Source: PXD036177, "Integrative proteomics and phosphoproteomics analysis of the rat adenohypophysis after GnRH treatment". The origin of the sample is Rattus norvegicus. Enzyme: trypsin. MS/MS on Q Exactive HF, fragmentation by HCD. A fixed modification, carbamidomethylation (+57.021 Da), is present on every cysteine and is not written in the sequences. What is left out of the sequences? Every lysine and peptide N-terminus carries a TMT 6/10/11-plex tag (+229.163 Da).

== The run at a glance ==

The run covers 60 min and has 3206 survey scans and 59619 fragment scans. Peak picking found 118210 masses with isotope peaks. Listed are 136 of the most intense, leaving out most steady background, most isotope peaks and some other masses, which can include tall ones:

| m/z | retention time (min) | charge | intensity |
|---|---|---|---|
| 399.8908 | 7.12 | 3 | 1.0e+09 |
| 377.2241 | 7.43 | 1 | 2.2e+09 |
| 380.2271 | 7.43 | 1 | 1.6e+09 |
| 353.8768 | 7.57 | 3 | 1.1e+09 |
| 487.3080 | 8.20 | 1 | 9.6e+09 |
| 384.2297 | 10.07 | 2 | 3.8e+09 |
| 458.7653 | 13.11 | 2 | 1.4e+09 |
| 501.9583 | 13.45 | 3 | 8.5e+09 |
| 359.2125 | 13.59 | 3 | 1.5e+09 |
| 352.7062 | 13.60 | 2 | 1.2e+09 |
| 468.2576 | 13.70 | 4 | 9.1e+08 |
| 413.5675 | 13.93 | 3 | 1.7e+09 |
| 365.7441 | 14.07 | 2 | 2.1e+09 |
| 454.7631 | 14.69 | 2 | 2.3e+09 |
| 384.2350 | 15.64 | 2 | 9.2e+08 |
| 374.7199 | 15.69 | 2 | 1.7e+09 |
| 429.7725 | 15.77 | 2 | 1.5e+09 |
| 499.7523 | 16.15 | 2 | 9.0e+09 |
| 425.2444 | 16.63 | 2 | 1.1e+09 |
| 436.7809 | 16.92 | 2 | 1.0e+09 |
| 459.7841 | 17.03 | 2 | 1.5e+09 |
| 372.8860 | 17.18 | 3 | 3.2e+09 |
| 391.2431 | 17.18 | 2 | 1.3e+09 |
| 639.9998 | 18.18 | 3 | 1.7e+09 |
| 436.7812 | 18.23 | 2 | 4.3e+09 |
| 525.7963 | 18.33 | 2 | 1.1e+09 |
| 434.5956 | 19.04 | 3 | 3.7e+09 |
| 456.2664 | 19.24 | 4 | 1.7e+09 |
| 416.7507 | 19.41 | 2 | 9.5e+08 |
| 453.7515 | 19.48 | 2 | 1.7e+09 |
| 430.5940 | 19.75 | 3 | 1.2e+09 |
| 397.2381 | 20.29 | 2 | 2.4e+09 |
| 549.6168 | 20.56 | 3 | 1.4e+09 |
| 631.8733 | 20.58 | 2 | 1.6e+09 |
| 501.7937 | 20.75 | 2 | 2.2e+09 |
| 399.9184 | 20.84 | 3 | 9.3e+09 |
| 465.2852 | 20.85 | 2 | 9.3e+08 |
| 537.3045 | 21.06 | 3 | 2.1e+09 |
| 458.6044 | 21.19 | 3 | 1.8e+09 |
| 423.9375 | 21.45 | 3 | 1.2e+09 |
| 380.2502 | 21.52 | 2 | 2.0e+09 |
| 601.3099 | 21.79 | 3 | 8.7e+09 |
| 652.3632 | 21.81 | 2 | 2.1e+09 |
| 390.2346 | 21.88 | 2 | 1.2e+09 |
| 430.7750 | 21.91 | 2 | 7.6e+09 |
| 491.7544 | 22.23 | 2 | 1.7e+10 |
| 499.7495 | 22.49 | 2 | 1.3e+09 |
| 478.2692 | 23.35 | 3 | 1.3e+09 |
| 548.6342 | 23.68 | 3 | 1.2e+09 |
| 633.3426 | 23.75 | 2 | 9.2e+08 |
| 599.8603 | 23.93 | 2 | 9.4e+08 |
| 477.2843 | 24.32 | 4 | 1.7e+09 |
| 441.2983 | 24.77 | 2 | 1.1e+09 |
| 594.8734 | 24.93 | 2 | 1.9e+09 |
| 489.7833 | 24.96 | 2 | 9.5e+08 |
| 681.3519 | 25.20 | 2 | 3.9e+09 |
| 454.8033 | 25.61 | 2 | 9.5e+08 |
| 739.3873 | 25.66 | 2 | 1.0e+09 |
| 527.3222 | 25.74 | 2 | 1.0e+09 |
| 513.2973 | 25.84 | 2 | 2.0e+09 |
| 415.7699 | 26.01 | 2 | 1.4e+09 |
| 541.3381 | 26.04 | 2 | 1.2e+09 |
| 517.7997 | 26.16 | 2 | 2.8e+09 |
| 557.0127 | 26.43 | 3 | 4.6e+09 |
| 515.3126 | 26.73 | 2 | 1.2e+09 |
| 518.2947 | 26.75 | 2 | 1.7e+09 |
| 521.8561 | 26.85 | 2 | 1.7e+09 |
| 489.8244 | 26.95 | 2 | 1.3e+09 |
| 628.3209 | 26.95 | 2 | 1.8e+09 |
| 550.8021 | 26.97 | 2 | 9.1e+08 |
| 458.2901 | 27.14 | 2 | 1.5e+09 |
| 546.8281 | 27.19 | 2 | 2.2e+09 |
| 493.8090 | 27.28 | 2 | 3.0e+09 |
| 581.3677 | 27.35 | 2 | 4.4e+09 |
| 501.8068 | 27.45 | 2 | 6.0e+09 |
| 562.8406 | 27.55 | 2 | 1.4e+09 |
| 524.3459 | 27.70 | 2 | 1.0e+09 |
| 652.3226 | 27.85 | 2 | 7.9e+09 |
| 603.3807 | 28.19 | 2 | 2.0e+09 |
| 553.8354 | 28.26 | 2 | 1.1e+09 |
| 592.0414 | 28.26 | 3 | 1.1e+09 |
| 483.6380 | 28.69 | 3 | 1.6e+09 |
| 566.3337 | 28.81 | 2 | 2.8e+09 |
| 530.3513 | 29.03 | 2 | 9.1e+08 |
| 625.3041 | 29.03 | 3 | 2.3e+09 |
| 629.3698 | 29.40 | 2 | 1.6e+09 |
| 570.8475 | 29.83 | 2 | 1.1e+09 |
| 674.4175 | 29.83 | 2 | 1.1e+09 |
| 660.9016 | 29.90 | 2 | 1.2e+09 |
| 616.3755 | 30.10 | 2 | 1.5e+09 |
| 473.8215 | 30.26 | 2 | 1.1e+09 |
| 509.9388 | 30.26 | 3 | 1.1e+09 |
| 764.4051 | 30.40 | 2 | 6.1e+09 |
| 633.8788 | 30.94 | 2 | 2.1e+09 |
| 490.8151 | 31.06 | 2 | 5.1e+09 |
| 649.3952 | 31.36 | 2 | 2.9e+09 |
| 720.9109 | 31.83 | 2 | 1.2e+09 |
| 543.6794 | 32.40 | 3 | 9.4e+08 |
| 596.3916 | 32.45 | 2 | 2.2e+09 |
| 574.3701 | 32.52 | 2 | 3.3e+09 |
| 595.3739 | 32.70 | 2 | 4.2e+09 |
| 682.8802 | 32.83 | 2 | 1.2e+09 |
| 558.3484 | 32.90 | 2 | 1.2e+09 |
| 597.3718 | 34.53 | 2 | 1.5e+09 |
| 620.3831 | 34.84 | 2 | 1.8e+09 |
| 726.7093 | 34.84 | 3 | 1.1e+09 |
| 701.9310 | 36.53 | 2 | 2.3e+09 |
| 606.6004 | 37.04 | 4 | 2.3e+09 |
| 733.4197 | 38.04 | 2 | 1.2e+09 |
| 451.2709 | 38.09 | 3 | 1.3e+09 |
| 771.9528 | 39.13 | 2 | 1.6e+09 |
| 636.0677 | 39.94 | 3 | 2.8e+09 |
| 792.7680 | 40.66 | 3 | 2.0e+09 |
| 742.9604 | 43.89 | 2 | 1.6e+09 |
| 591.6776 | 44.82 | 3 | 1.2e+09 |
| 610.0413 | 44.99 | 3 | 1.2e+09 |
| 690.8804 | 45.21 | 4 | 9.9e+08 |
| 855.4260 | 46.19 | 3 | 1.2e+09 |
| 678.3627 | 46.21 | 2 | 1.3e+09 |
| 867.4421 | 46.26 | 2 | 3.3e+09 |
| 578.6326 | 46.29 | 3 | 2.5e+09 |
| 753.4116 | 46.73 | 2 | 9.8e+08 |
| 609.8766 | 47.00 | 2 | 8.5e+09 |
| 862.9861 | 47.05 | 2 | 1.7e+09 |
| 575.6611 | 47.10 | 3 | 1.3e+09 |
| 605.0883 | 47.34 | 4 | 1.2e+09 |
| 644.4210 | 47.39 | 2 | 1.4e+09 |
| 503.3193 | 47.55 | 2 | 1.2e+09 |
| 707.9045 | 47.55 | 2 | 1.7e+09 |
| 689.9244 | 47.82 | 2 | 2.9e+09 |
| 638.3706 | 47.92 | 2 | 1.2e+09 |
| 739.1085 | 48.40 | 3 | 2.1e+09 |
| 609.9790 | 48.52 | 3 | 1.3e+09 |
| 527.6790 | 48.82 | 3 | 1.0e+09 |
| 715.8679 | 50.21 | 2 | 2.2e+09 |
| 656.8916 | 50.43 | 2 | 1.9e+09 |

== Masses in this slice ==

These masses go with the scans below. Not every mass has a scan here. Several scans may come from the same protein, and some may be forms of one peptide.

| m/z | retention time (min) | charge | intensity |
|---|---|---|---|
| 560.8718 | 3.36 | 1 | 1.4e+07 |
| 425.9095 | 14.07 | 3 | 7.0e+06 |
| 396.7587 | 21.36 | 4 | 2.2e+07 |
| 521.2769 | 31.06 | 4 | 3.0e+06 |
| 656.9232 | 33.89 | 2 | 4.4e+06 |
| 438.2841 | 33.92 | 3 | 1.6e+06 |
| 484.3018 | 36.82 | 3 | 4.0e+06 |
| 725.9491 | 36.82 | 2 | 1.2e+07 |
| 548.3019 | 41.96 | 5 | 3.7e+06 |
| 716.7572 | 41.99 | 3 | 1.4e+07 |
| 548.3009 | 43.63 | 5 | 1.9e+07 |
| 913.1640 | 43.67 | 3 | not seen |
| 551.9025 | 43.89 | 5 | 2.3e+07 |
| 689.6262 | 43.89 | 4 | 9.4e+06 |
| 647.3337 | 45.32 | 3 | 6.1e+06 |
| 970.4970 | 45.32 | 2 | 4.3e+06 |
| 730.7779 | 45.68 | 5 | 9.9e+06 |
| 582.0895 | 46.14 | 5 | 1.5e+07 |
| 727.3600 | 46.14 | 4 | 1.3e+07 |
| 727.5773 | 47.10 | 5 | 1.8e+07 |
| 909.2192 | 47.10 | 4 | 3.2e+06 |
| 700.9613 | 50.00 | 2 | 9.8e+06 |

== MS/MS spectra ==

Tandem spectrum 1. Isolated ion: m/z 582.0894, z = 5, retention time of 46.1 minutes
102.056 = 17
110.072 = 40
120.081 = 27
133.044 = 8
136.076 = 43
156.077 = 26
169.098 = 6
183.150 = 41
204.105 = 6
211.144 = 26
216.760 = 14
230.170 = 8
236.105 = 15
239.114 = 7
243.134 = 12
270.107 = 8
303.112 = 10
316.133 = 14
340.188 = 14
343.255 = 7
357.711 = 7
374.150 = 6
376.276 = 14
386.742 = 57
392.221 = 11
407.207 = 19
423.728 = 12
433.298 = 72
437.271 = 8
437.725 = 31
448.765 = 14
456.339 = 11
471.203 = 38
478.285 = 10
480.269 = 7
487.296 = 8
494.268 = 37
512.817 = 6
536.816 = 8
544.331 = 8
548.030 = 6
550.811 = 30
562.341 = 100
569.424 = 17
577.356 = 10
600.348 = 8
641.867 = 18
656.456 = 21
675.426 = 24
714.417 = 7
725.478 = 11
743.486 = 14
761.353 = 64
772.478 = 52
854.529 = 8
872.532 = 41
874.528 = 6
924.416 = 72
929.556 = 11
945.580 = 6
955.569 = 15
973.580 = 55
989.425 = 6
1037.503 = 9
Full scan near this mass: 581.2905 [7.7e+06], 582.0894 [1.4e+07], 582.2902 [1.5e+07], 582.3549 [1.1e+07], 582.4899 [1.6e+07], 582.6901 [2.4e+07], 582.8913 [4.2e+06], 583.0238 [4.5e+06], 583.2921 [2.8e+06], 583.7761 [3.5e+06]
First choice: FLSHCLLVTLACHHPGDFTPAM(ox)H (probable)
From: Hemoglobin subunit alpha-1/2 (Hba1, P01946) (or a close relative)
Fragment ions:
110.07  H immonium
120.08  F immonium
133.04  C(cam) immonium
156.08  y1
204.11  y4-CH4SO²⁺
230.17  whole tag
236.11  y4²⁺
239.11  y2-CH4SO
270.11  int. PGD
303.11  y2
316.13  int. PAM(ox)
357.71  b4²⁺
374.15  y3
407.21  y4-CH4SO
437.73  b5²⁺
471.20  y4
494.27  b6²⁺
550.81  b7²⁺
577.36  b3
600.35  b8²⁺
641.87  b9-H2O²⁺
714.42  b4

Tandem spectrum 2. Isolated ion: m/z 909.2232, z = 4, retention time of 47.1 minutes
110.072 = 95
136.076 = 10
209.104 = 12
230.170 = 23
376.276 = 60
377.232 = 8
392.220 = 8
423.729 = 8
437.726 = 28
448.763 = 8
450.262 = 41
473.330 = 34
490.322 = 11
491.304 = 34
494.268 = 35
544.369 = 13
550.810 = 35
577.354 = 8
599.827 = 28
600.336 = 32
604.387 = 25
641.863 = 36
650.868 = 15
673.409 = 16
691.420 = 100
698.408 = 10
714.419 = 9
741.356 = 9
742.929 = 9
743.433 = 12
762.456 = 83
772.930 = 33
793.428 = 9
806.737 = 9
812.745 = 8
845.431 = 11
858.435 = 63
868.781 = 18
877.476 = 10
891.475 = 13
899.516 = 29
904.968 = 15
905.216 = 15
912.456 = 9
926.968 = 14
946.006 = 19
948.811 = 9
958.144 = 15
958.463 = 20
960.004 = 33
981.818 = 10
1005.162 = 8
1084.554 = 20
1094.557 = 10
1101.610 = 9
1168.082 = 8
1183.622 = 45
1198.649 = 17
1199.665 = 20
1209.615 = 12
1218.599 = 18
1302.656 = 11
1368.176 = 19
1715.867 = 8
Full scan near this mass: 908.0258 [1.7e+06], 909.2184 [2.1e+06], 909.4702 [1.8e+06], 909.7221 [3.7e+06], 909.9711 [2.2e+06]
Compared with scan 1, this peptide measures about 727.45 Da heavier. Recurring here: that scan's b3, b4, b5²⁺, b6²⁺ and b7²⁺. Moved by the same mass, divided by the ion's charge: that scan's y4 to 1198.65 (y9 here), y4²⁺ to 599.83 (y9²⁺ here).
First choice: FLSHCLLVTLACHHPGDFTPAMHASLDK (confident)
From: Hemoglobin subunit alpha-1/2 (Hba1, P01946) (or a close relative)
Fragment ions:
110.07  H immonium
209.10  int. HA
230.17  whole tag
376.28  y1
437.73  b5²⁺
450.26  y6²⁺
490.32  b2
491.30  y2
494.27  b6²⁺
550.81  b7²⁺
577.35  b3
599.83  y9²⁺
604.39  y3
641.86  b9-H2O²⁺
650.87  b9²⁺
673.41  y4-H2O
691.42  y4
698.41  b10-H2O²⁺
714.42  b4
742.93  b11²⁺
743.43  b11²⁺+i
762.46  y5
812.75  b19³⁺
845.43  y21³⁺
858.44  y14²⁺
868.78  b21³⁺
891.48  b13²⁺
899.52  y6
904.97  prec-NH3⁴⁺
905.22  prec-NH3⁴⁺+i
912.46  b22³⁺
926.97  y15²⁺
958.14  b23³⁺
960.00  b14²⁺
981.82  b24³⁺
1094.56  b17²⁺
1168.08  b18²⁺
1198.65  y9
1209.62  b19-H2O²⁺
1302.66  b21²⁺
1368.18  b22²⁺
1715.87  y14
Likely interfering peptide: LYTEGYQVPPGATYTAIEAPK, 3+, precursor 909.83. Ions: y2 473.33, y3 544.37, b5 793.43, b7 1084.55, b8 1183.62

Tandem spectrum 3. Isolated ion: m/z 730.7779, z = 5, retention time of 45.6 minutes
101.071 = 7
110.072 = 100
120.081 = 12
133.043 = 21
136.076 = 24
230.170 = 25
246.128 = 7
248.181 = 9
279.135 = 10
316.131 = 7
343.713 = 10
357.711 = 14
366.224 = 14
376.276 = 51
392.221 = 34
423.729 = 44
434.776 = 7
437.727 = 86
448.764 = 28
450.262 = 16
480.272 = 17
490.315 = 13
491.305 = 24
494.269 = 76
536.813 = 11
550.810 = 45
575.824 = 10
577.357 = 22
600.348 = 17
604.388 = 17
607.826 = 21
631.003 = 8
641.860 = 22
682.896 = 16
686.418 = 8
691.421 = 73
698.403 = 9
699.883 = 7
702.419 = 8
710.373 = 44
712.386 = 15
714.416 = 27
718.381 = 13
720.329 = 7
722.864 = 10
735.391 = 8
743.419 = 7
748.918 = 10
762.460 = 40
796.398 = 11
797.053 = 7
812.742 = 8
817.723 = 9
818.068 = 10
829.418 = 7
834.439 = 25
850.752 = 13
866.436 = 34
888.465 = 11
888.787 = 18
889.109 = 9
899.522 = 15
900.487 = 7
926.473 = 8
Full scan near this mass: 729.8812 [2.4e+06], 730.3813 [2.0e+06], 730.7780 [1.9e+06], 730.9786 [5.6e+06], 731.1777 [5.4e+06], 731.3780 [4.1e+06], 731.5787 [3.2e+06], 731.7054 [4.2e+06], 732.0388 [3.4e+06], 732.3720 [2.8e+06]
Relative to scan 2, this peptide measures about 15.99 Da heavier. Shared peaks include that scan's b19³⁺, y1, y2, y3, y4, y5, y6 and y6²⁺. Moved by the same mass, divided by the ion's charge: that scan's y9²⁺ to 607.83, y14²⁺ to 866.44, y21³⁺ to 850.75.
First choice: FLSHCLLVTLACHHPGDFTPAM(ox)HASLDK (confident)
From: Hemoglobin subunit alpha-1/2 (Hba1, P01946) (or a close relative)
Fragment ions:
110.07  H immonium
120.08  F immonium
133.04  C(cam) immonium
230.17  whole tag
316.13  int. PAM(ox)
357.71  b4²⁺
376.28  y1
437.73  b5²⁺
450.26  y6²⁺
491.31  y2
494.27  b6²⁺
550.81  b7²⁺
575.82  y9-CH4SO²⁺
577.36  b3
600.35  b8²⁺
604.39  y3
607.83  y9²⁺
641.86  b9-H2O²⁺
686.42  a4
691.42  y4
698.40  b10-H2O²⁺
714.42  b4
762.46  y5
812.74  b19³⁺
834.44  y14-CH4SO²⁺
850.75  y21³⁺
866.44  y14²⁺
899.52  y6

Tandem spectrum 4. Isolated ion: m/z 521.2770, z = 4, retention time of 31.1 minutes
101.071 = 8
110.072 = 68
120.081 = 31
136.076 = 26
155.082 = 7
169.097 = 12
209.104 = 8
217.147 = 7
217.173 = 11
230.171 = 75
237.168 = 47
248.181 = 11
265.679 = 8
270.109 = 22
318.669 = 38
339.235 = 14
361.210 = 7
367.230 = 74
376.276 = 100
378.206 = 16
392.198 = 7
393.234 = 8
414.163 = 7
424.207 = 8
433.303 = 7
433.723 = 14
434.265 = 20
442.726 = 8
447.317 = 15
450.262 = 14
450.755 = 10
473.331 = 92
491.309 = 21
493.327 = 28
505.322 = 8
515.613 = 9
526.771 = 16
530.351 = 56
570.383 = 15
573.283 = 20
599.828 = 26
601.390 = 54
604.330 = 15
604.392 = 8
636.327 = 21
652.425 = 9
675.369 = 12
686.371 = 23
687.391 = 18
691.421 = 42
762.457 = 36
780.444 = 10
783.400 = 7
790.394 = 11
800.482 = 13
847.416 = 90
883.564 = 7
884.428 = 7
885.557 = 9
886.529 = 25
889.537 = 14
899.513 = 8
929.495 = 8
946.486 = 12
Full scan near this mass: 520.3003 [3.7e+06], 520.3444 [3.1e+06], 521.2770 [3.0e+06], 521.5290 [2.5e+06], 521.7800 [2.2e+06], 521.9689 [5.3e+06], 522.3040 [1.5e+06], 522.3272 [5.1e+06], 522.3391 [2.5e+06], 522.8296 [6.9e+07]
Relative to scan 2, the neutral mass is about 1551.78 Da lighter. Recurring here: scan 2's y1, y2, y3, y4, y5, y6, y6²⁺ and y9²⁺. Moved by the same mass, divided by the ion's charge: scan 2's b17²⁺ to 318.67 (b4²⁺ here), b18²⁺ to 392.20 (b5²⁺ here), b21²⁺ to 526.77 (b8²⁺ here).
First choice: HPGDFTPAMHASLDK (confident)
From: Hemoglobin subunit alpha-1/2 (Hba1, P01946) (or a close relative)
Fragment ions:
110.07  H immonium
120.08  F immonium
230.17  whole tag
270.11  int. PGD
318.67  b4²⁺
339.24  a1
367.23  b1
376.28  y1
392.20  b5²⁺
433.72  b6-H2O²⁺
442.73  b6²⁺
450.26  y6²⁺
491.31  y2
526.77  b8²⁺
599.83  y9²⁺
604.39  y3
636.33  b4
691.42  y4
762.46  y5
783.40  b5
899.51  y6

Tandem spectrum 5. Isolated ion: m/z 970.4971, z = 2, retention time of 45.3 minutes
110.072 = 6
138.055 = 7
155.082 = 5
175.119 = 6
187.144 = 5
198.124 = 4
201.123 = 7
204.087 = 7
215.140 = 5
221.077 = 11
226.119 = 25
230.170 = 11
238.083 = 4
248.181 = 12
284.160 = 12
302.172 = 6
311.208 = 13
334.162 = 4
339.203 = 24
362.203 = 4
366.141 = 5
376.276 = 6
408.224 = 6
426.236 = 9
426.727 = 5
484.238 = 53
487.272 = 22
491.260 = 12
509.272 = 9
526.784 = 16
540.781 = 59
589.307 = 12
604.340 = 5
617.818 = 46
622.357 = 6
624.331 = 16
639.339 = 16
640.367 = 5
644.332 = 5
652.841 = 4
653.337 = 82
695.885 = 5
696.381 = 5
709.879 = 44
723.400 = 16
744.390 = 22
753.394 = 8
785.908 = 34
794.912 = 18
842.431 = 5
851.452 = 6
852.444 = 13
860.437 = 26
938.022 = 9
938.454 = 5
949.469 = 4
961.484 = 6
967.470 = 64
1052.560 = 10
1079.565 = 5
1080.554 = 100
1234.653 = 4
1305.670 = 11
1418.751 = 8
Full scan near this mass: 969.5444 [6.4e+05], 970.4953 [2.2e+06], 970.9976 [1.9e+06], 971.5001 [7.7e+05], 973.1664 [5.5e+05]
First choice: AADHVEDLPGALSTLSD (confident)
From: Hemoglobin subunit alpha-1/2 (Hba1, P01946) (or a close relative)
Fragment ions:
110.07  H immonium
155.08  int. PG
187.14  int. TL-CO
201.12  int. LS
215.14  int. TL
221.08  y2
226.12  int. PGA
230.17  whole tag
284.16  int. LST-H2O
302.17  int. LST
334.16  y3
339.20  int. LPGA
426.24  int. PGALS
487.27  b3
540.78  b8²⁺
589.31  b9²⁺
617.82  b10²⁺
624.33  b4
644.33  b11-H2O²⁺
653.34  b11²⁺
709.88  b12²⁺
723.40  b5
744.39  b13-H2O²⁺
753.39  b13²⁺
794.91  b14-H2O²⁺
842.43  y9-H2O
851.45  b15-H2O²⁺
852.44  b6
860.44  y9
961.48  prec-H2O²⁺
967.47  b7
1052.56  a8
1080.55  b8
1305.67  b11
1418.75  b12

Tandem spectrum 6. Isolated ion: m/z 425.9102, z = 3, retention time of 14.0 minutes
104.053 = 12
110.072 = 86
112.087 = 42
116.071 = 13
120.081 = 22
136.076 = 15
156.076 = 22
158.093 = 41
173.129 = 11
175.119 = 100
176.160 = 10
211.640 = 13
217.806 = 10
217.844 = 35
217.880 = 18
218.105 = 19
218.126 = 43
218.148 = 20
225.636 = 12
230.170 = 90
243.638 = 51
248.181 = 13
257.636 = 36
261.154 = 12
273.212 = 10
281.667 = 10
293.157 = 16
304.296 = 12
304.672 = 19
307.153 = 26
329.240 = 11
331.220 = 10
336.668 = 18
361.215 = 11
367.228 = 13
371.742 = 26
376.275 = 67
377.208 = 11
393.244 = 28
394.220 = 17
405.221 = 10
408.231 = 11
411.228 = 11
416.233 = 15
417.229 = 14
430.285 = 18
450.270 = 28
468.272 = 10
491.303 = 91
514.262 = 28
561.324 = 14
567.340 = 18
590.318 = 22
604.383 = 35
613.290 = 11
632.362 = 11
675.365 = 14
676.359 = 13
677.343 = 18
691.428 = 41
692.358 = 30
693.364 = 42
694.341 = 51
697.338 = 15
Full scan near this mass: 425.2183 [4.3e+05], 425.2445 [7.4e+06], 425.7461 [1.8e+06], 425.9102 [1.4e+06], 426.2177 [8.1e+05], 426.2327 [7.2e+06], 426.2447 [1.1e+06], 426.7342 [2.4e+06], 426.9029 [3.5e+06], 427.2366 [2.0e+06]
Against scan 3, the neutral mass is about 2374.14 Da lighter. Recurring here: scan 3's y1, y2, y3, y4 and y6²⁺.
First choice: M(ox)HASLDK (confident)
From: Hemoglobin subunit alpha-1/2 (Hba1, P01946) (or a close relative)
Fragment ions:
104.05  M immonium
110.07  H immonium
230.17  whole tag
257.64  b2²⁺
293.16  b3²⁺
336.67  b4²⁺
376.28  y1
377.21  b1
450.27  y6²⁺
491.30  y2
514.26  b2
604.38  y3
691.43  y4

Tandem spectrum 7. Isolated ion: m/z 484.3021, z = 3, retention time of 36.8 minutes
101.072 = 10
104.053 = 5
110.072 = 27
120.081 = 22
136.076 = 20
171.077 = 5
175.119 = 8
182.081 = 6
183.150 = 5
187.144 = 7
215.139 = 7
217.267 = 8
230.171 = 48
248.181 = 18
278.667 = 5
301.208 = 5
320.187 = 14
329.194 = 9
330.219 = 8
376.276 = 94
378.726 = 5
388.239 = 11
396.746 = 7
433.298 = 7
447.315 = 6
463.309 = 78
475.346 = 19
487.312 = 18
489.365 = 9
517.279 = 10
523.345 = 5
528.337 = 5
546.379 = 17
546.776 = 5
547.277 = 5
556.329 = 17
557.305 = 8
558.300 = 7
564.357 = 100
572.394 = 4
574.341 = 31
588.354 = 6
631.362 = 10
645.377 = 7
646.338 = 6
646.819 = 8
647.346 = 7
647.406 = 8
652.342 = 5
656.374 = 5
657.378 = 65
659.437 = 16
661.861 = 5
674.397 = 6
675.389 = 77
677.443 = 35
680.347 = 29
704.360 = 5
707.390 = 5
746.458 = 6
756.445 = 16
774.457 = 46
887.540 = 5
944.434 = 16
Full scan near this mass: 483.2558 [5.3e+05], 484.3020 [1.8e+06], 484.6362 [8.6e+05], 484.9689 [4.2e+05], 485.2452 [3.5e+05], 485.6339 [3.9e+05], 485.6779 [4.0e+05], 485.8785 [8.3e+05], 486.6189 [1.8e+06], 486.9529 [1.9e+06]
First choice: ASVSTVLTSK (confident)
From: Hemoglobin subunit alpha-1/2 (Hba1, P01946) (or a close relative)
Fragment ions:
187.14  int. LT-CO
215.14  int. LT
230.17  whole tag
301.21  b1
330.22  y4-H2O²⁺
376.28  y1
388.24  b2
463.31  y2
487.31  b3
556.33  b4-H2O
564.36  y3
574.34  b4
657.38  b5-H2O
659.44  y4-H2O
675.39  b5
677.44  y4
746.46  a6
756.45  b6-H2O
774.46  b6
887.54  b7

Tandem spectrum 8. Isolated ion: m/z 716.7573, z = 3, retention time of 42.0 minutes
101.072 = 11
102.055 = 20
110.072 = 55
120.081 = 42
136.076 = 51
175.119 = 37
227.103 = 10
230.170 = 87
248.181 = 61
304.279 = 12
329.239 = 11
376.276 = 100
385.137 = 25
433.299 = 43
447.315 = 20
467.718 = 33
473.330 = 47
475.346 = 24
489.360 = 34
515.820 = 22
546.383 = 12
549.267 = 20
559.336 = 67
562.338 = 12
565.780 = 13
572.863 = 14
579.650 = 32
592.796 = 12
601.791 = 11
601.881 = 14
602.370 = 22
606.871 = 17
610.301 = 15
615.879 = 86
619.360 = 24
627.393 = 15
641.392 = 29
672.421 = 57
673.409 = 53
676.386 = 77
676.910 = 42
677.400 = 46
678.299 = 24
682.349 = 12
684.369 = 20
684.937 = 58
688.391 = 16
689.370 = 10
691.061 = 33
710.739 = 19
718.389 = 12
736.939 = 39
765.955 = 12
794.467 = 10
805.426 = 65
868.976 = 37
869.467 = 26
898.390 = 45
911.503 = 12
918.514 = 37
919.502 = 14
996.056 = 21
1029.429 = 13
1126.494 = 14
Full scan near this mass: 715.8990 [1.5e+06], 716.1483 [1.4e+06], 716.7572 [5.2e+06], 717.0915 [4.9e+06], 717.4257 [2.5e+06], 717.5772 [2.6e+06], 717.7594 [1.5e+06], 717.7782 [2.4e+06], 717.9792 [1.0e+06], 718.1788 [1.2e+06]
First choice: KSELNSLLEGGEGK (confident)
From: WD repeat-containing protein 35 (Wdr35, A6N6J5)
Fragment ions:
102.06  E immonium
230.17  whole tag
376.28  y1
433.30  y2
515.82  b5²⁺
559.34  b6²⁺
562.34  y3
606.87  b7-H2O²⁺
615.88  b7²⁺
619.36  y4
672.42  b8²⁺
676.39  y5
736.94  b9²⁺
805.43  y6
918.51  y7

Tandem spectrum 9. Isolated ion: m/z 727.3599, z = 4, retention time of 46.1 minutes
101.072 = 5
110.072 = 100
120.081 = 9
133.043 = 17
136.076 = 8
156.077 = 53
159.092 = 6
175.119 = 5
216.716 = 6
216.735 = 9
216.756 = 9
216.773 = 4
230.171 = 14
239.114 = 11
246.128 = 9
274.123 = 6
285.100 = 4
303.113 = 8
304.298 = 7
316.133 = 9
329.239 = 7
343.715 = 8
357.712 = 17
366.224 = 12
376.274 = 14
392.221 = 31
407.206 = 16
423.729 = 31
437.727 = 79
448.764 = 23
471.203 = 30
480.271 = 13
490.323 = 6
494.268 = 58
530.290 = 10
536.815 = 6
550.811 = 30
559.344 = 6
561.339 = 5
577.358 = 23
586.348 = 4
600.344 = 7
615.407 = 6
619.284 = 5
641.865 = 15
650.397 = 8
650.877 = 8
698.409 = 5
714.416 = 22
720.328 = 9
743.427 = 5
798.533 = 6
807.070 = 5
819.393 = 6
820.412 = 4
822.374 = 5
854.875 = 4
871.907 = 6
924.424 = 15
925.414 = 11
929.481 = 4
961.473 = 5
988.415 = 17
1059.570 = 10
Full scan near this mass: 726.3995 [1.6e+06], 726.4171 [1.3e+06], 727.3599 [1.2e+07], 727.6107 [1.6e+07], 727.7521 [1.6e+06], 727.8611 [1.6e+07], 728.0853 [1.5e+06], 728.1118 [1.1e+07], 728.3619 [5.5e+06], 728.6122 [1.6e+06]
Same neutral mass as scan 1, at another charge and at about the same time. Shared peaks include scan 1's b4²⁺, b5²⁺, b6²⁺, b7²⁺, b8²⁺, y1, y2 and y4.
First choice: FLSHCLLVTLACHHPGDFTPAM(ox)H (confident)
From: Hemoglobin subunit alpha-1/2 (Hba1, P01946) (or a close relative)
Fragment ions:
110.07  H immonium
120.08  F immonium
133.04  C(cam) immonium
156.08  y1
230.17  whole tag
239.11  y2-CH4SO
246.13  int. CL-CO
274.12  int. CL
285.10  y2-H2O
303.11  y2
316.13  int. PAM(ox)
357.71  b4²⁺
407.21  y4-CH4SO
437.73  b5²⁺
471.20  y4
490.32  b2
494.27  b6²⁺
550.81  b7²⁺
559.34  b3-H2O
577.36  b3
600.34  b8²⁺
641.87  b9-H2O²⁺
698.41  b10-H2O²⁺
714.42  b4
924.42  y9-CH4SO
988.42  y9

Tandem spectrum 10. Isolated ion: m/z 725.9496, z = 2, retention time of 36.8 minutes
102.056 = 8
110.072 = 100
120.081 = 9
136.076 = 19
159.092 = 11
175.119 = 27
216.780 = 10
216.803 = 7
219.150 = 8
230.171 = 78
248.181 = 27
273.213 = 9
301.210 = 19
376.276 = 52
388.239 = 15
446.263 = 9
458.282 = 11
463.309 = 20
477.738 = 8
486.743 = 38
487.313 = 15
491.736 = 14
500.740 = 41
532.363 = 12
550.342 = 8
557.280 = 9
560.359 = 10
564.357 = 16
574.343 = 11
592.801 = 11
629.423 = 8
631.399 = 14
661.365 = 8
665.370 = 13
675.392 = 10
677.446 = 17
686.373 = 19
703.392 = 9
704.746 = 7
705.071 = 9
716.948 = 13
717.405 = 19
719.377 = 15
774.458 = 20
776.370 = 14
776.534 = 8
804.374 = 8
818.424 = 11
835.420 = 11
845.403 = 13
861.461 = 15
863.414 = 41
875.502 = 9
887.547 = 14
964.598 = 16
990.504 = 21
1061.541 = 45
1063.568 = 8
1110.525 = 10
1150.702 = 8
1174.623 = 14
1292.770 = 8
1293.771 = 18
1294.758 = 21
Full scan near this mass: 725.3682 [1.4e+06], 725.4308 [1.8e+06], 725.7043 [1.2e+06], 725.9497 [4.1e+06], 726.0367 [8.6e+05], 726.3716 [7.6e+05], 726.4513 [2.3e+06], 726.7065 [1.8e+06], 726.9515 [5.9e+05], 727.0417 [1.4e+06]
Same neutral mass as scan 7, at another charge and at about the same time. Recurring here: scan 7's b4, b5, b6, b7, y1, y2, y3 and y4.
First choice: ASVSTVLTSK (confident)
From: Hemoglobin subunit alpha-1/2 (Hba1, P01946) (or a close relative)
Fragment ions:
230.17  whole tag
273.21  a1
301.21  b1
376.28  y1
388.24  b2
463.31  y2
487.31  b3
564.36  y3
574.34  b4
675.39  b5
677.45  y4
716.95  prec-H2O²⁺
774.46  b6
887.55  b7
964.60  y7
1150.70  y9

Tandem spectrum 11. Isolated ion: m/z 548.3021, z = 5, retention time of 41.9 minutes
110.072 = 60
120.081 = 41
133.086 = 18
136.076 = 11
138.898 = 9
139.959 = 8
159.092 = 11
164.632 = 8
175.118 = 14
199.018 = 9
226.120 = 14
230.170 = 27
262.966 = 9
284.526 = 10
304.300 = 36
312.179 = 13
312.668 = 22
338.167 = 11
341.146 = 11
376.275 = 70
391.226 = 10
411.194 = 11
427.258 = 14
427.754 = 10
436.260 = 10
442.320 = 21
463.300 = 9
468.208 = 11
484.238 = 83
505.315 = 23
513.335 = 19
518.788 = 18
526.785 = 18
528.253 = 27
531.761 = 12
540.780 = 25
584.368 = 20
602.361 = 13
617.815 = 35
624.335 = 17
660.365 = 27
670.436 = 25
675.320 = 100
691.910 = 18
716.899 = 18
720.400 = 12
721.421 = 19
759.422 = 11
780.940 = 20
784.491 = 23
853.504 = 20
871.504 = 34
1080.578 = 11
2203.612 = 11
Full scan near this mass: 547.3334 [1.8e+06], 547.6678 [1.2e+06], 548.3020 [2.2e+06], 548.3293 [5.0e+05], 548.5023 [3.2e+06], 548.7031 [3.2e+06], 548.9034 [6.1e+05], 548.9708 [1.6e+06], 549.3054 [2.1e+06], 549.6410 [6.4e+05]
Compared with scan 5, this peptide measures about 797.49 Da heavier. Shared peaks include scan 5's b4, b8²⁺ and b10²⁺.
First choice: AADHVEDLPGALST(-h2o)LSDLHAHK (possible) or AADHVEDLPGALS(-h2o)TLSDLHAHK (unlikely)
From: Hemoglobin subunit alpha-1/2 (Hba1, P01946) (or a close relative), if the peptide is right
Fragment ions, assuming the first:
110.07  H immonium
226.12  int. PGA
230.17  whole tag
312.67  b4²⁺
376.28  y1
484.24  b7²⁺
513.34  y2
518.79  y7²⁺
540.78  b8²⁺
584.37  y3
617.82  b10²⁺
624.34  b4
660.37  y10²⁺
716.90  y11²⁺
721.42  y4
780.94  y13²⁺

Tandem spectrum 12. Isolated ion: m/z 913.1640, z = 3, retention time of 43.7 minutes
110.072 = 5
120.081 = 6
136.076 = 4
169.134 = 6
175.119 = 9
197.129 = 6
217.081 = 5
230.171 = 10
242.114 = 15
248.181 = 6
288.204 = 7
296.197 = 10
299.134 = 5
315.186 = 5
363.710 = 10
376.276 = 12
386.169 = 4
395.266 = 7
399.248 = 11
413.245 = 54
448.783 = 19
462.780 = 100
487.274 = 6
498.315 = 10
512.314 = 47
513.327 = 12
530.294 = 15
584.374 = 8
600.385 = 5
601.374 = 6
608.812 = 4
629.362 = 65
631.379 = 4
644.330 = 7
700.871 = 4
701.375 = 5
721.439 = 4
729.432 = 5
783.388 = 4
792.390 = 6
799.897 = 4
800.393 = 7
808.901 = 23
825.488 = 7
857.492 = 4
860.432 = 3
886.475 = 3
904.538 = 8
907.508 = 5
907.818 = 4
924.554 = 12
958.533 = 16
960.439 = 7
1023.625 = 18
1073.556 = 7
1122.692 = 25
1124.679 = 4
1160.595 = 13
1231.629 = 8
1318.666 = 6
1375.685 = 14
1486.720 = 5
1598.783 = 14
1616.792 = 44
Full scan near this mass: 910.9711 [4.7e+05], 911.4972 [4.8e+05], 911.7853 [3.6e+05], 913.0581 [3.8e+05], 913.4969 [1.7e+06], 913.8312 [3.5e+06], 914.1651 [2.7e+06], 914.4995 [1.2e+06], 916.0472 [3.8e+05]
First choice: AADHVED(-h2o)LPGALSTLSDLHAHK (unlikely) or AADHVE(-h2o)DLPGALSTLSDLHAHK (unlikely)
From: Hemoglobin subunit alpha-1/2 (Hba1, P01946) (or a close relative), if the peptide is right
Fragment ions, assuming the first:
110.07  H immonium
230.17  whole tag
376.28  y1
487.27  b3
513.33  y2
584.37  y3
608.81  b10²⁺
644.33  b11²⁺
700.87  b12²⁺
701.38  b12²⁺+i
721.44  y4

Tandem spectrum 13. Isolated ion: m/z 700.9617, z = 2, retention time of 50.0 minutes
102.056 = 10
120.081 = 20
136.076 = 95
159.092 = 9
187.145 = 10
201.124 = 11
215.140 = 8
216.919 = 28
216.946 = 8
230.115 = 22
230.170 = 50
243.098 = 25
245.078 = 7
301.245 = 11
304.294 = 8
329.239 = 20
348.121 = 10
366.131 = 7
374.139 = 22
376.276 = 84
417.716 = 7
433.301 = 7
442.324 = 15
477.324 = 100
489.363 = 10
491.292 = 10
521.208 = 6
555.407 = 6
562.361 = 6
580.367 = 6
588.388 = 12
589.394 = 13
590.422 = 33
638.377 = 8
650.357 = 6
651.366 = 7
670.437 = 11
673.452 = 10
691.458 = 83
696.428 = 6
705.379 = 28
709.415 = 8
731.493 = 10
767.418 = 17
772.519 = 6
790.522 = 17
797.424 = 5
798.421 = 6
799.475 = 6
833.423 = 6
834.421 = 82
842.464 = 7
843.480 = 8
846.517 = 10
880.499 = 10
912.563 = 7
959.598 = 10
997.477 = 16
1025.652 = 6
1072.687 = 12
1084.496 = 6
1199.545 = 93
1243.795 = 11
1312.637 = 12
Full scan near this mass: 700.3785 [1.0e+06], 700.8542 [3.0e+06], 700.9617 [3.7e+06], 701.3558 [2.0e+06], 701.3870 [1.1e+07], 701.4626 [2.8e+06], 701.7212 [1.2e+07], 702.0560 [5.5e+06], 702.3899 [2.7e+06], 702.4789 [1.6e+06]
First choice: VIIDELIK (unlikely) or VLLDEILK (unlikely) or VILDELLK (unlikely)
From: WD repeat-containing protein 35 (Wdr35, A6N6J5)
Fragment ions, assuming the first:
102.06  E immonium
230.17  whole tag
301.25  a1
329.24  b1
376.28  y1
442.32  b2
489.36  y2
555.41  b3
670.44  b4
731.49  y4
799.48  b5
846.52  y5
912.56  b6
959.60  y6
1025.65  b7
1072.69  y7

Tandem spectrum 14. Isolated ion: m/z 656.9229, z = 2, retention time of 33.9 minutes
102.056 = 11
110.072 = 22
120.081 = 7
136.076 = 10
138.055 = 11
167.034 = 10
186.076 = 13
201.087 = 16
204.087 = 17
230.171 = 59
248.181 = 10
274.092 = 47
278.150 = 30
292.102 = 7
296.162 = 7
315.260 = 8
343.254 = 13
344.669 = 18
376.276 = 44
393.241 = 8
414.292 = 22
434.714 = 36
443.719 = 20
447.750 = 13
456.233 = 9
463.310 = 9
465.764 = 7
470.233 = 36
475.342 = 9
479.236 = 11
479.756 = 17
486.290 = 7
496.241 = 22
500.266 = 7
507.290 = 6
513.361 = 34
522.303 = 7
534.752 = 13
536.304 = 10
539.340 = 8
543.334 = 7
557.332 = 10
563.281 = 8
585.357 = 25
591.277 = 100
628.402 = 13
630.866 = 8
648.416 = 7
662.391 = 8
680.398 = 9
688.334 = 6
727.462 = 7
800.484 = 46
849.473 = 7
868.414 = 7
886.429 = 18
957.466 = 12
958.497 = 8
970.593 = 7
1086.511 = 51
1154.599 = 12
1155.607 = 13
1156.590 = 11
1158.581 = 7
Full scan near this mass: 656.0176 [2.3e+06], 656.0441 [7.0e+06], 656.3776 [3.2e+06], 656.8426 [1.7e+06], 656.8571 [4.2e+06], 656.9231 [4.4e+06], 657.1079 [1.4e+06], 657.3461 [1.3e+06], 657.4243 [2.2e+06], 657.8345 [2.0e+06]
First choice: IAVPNNVK (probable)
From: WD repeat-containing protein 35 (Wdr35, A6N6J5)
Fragment ions:
230.17  whole tag
315.26  a1
343.25  b1
376.28  y1
414.29  b2
475.34  y2
513.36  b3
648.42  prec-NH3²⁺
800.48  y5
970.59  y7

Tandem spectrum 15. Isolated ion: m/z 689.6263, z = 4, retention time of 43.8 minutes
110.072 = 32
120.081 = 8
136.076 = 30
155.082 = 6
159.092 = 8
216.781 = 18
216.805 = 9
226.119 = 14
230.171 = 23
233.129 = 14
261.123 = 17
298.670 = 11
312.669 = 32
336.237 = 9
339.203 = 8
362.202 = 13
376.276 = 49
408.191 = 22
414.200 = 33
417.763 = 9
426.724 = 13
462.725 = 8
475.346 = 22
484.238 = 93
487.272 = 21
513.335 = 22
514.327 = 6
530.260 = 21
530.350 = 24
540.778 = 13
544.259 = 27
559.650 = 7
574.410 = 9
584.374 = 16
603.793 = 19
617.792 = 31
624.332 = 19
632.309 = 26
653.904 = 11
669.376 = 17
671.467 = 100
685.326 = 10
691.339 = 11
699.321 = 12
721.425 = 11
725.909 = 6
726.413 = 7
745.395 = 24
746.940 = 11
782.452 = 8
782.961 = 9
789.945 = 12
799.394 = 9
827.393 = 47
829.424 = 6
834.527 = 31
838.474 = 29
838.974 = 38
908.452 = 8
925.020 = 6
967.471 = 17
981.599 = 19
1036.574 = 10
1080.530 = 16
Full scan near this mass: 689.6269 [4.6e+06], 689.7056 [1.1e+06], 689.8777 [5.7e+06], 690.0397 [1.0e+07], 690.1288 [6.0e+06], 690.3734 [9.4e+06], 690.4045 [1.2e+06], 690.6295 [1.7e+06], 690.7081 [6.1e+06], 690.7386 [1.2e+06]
Against scan 5, the neutral mass is about 815.50 Da heavier. Shared peaks include that scan's b3, b4, b7 and b8²⁺. Shifted by that mass: scan 5's y2 to 1036.57 (y7 here).
First choice: AADHVEDLPGALSTLSDLHAHK (confident)
From: Hemoglobin subunit alpha-1/2 (Hba1, P01946) (or a close relative)
Fragment ions:
110.07  H immonium
226.12  int. PGA
230.17  whole tag
312.67  b4²⁺
339.20  int. LPGA
362.20  b5²⁺
376.28  y1
417.76  y5²⁺
426.72  b6²⁺
484.24  b7²⁺
487.27  b3
513.34  y2
540.78  b8²⁺
584.37  y3
624.33  b4
669.38  y10²⁺
721.43  y4
725.91  y11²⁺
726.41  y11²⁺+i
789.95  y13²⁺
838.47  y14²⁺
838.97  y14²⁺+i
967.47  b7
1036.57  y7
Likely interfering peptide: EAMEHPYFYPVVK, 3+, precursor 690.04. Ions: y2 475.35, y3 574.41, y4 671.47, b5 827.39, y5 834.53, y6 981.60

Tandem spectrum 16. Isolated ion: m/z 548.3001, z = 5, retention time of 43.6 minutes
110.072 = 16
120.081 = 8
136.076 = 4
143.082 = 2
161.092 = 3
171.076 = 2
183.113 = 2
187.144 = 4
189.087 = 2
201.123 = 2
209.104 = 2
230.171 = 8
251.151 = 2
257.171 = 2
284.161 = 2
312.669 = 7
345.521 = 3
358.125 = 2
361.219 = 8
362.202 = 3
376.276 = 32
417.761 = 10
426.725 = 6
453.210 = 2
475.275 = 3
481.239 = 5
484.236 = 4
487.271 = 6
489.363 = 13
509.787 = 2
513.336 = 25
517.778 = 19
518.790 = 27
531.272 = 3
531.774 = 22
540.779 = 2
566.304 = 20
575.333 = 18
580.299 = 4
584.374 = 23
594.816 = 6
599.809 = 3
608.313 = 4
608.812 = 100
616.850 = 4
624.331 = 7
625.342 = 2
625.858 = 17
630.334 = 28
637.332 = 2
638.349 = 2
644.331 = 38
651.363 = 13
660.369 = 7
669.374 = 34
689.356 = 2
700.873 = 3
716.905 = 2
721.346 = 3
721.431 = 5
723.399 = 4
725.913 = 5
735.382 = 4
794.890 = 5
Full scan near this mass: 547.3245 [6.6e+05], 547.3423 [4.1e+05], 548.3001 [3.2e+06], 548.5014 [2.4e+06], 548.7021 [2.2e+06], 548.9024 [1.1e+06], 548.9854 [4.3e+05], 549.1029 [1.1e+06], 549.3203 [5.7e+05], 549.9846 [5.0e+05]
First choice: no confident match

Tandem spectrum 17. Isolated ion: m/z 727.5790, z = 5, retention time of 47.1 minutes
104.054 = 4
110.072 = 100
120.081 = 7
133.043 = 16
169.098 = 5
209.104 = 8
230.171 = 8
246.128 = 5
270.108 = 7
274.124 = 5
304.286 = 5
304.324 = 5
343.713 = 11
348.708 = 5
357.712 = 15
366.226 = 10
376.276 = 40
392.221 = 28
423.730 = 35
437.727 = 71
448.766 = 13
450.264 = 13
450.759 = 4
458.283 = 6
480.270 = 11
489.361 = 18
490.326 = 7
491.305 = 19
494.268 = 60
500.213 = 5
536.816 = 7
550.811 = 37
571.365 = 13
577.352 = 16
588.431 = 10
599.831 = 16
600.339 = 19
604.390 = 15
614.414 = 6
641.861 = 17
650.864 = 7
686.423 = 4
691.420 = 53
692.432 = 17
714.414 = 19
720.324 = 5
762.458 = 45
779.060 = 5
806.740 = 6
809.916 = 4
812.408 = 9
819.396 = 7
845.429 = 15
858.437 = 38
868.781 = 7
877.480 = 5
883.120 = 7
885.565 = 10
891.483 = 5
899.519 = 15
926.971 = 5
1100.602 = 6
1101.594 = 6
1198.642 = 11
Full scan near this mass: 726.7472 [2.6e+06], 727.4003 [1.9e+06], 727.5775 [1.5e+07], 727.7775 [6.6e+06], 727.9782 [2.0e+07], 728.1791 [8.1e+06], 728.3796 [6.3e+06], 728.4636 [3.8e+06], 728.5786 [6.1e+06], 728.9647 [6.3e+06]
The same neutral mass as scan 2, in a different charge state and at about the same time. The peaks in common include that scan's y5, y6, y6²⁺, y9, y9²⁺, y14²⁺, y15²⁺ and y21³⁺.
First choice: FLSHCLLVTLACHHPGDFTPAMHASLDK (confident)
From: Hemoglobin subunit alpha-1/2 (Hba1, P01946) (or a close relative)
Fragment ions:
104.05  M immonium
110.07  H immonium
120.08  F immonium
133.04  C(cam) immonium
169.10  int. PA
209.10  int. HA
230.17  whole tag
246.13  int. CL-CO
270.11  int. PGD
274.12  int. CL
348.71  b4-H2O²⁺
357.71  b4²⁺
376.28  y1
437.73  b5²⁺
450.26  y6²⁺
490.33  b2
491.31  y2
494.27  b6²⁺
550.81  b7²⁺
577.35  b3
599.83  y9²⁺
600.34  b8²⁺
604.39  y3
641.86  b9-H2O²⁺
650.86  b9²⁺
686.42  a4
691.42  y4
714.41  b4
762.46  y5
779.06  b18³⁺
809.92  y13²⁺
812.41  y20³⁺
845.43  y21³⁺
858.44  y14²⁺
868.78  b21³⁺
883.12  y22³⁺
891.48  b13²⁺
899.52  y6
926.97  y15²⁺
1100.60  b7
1101.59  y8
1198.64  y9

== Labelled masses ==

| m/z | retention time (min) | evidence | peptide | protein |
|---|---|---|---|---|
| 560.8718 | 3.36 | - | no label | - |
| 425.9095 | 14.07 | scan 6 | M(ox)HASLDK | Hba1 (or a close relative) |
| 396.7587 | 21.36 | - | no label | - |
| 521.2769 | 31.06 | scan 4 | HPGDFTPAMHASLDK | Hba1 (or a close relative) |
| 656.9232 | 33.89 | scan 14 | IAVPNNVK | Wdr35 |
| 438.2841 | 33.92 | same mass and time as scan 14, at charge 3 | IAVPNNVK | Wdr35 |
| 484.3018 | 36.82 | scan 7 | ASVSTVLTSK | Hba1 (or a close relative) |
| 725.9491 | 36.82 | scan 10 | ASVSTVLTSK | Hba1 (or a close relative) |
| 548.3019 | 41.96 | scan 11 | AADHVEDLPGALST(-h2o)LSDLHAHK (uncertain) | Hba1 (or a close relative), if the peptide is right |
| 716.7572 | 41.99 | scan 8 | KSELNSLLEGGEGK | Wdr35 |
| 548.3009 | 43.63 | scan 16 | no label | - |
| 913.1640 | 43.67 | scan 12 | AADHVED(-h2o)LPGALSTLSDLHAHK (only a guess) | Hba1 (or a close relative), if the peptide is right |
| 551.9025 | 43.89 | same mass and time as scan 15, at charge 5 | AADHVEDLPGALSTLSDLHAHK | Hba1 (or a close relative) |
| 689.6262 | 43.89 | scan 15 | AADHVEDLPGALSTLSDLHAHK | Hba1 (or a close relative) |
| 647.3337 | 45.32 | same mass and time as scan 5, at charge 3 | AADHVEDLPGALSTLSD | Hba1 (or a close relative) |
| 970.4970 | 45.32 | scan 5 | AADHVEDLPGALSTLSD | Hba1 (or a close relative) |
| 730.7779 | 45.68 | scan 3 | FLSHCLLVTLACHHPGDFTPAM(ox)HASLDK | Hba1 (or a close relative) |
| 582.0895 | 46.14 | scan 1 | FLSHCLLVTLACHHPGDFTPAM(ox)H | Hba1 (or a close relative) |
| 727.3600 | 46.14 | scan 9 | FLSHCLLVTLACHHPGDFTPAM(ox)H | Hba1 (or a close relative) |
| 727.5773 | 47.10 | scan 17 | FLSHCLLVTLACHHPGDFTPAMHASLDK | Hba1 (or a close relative) |
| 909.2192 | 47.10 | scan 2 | FLSHCLLVTLACHHPGDFTPAMHASLDK | Hba1 (or a close relative) |
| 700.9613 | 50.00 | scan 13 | VIIDELIK (I or L uncertain) | Wdr35 |

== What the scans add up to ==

- Scans 1, 2, 3, 4, 5, 6, 7, 9, 10, 15 and 17: 7 peptides of Hemoglobin subunit alpha-1/2 (Hba1, P01946). These scans cover residues 70-91, 101-128 and 131-140 of its 142 residues. Scans 11 and 12 may belong here too.
- Scans 8, 13 and 14: 3 peptides of WD repeat-containing protein 35 (Wdr35, A6N6J5). These scans cover residues 9-16, 635-642 and 1112-1125 of its 1170 residues.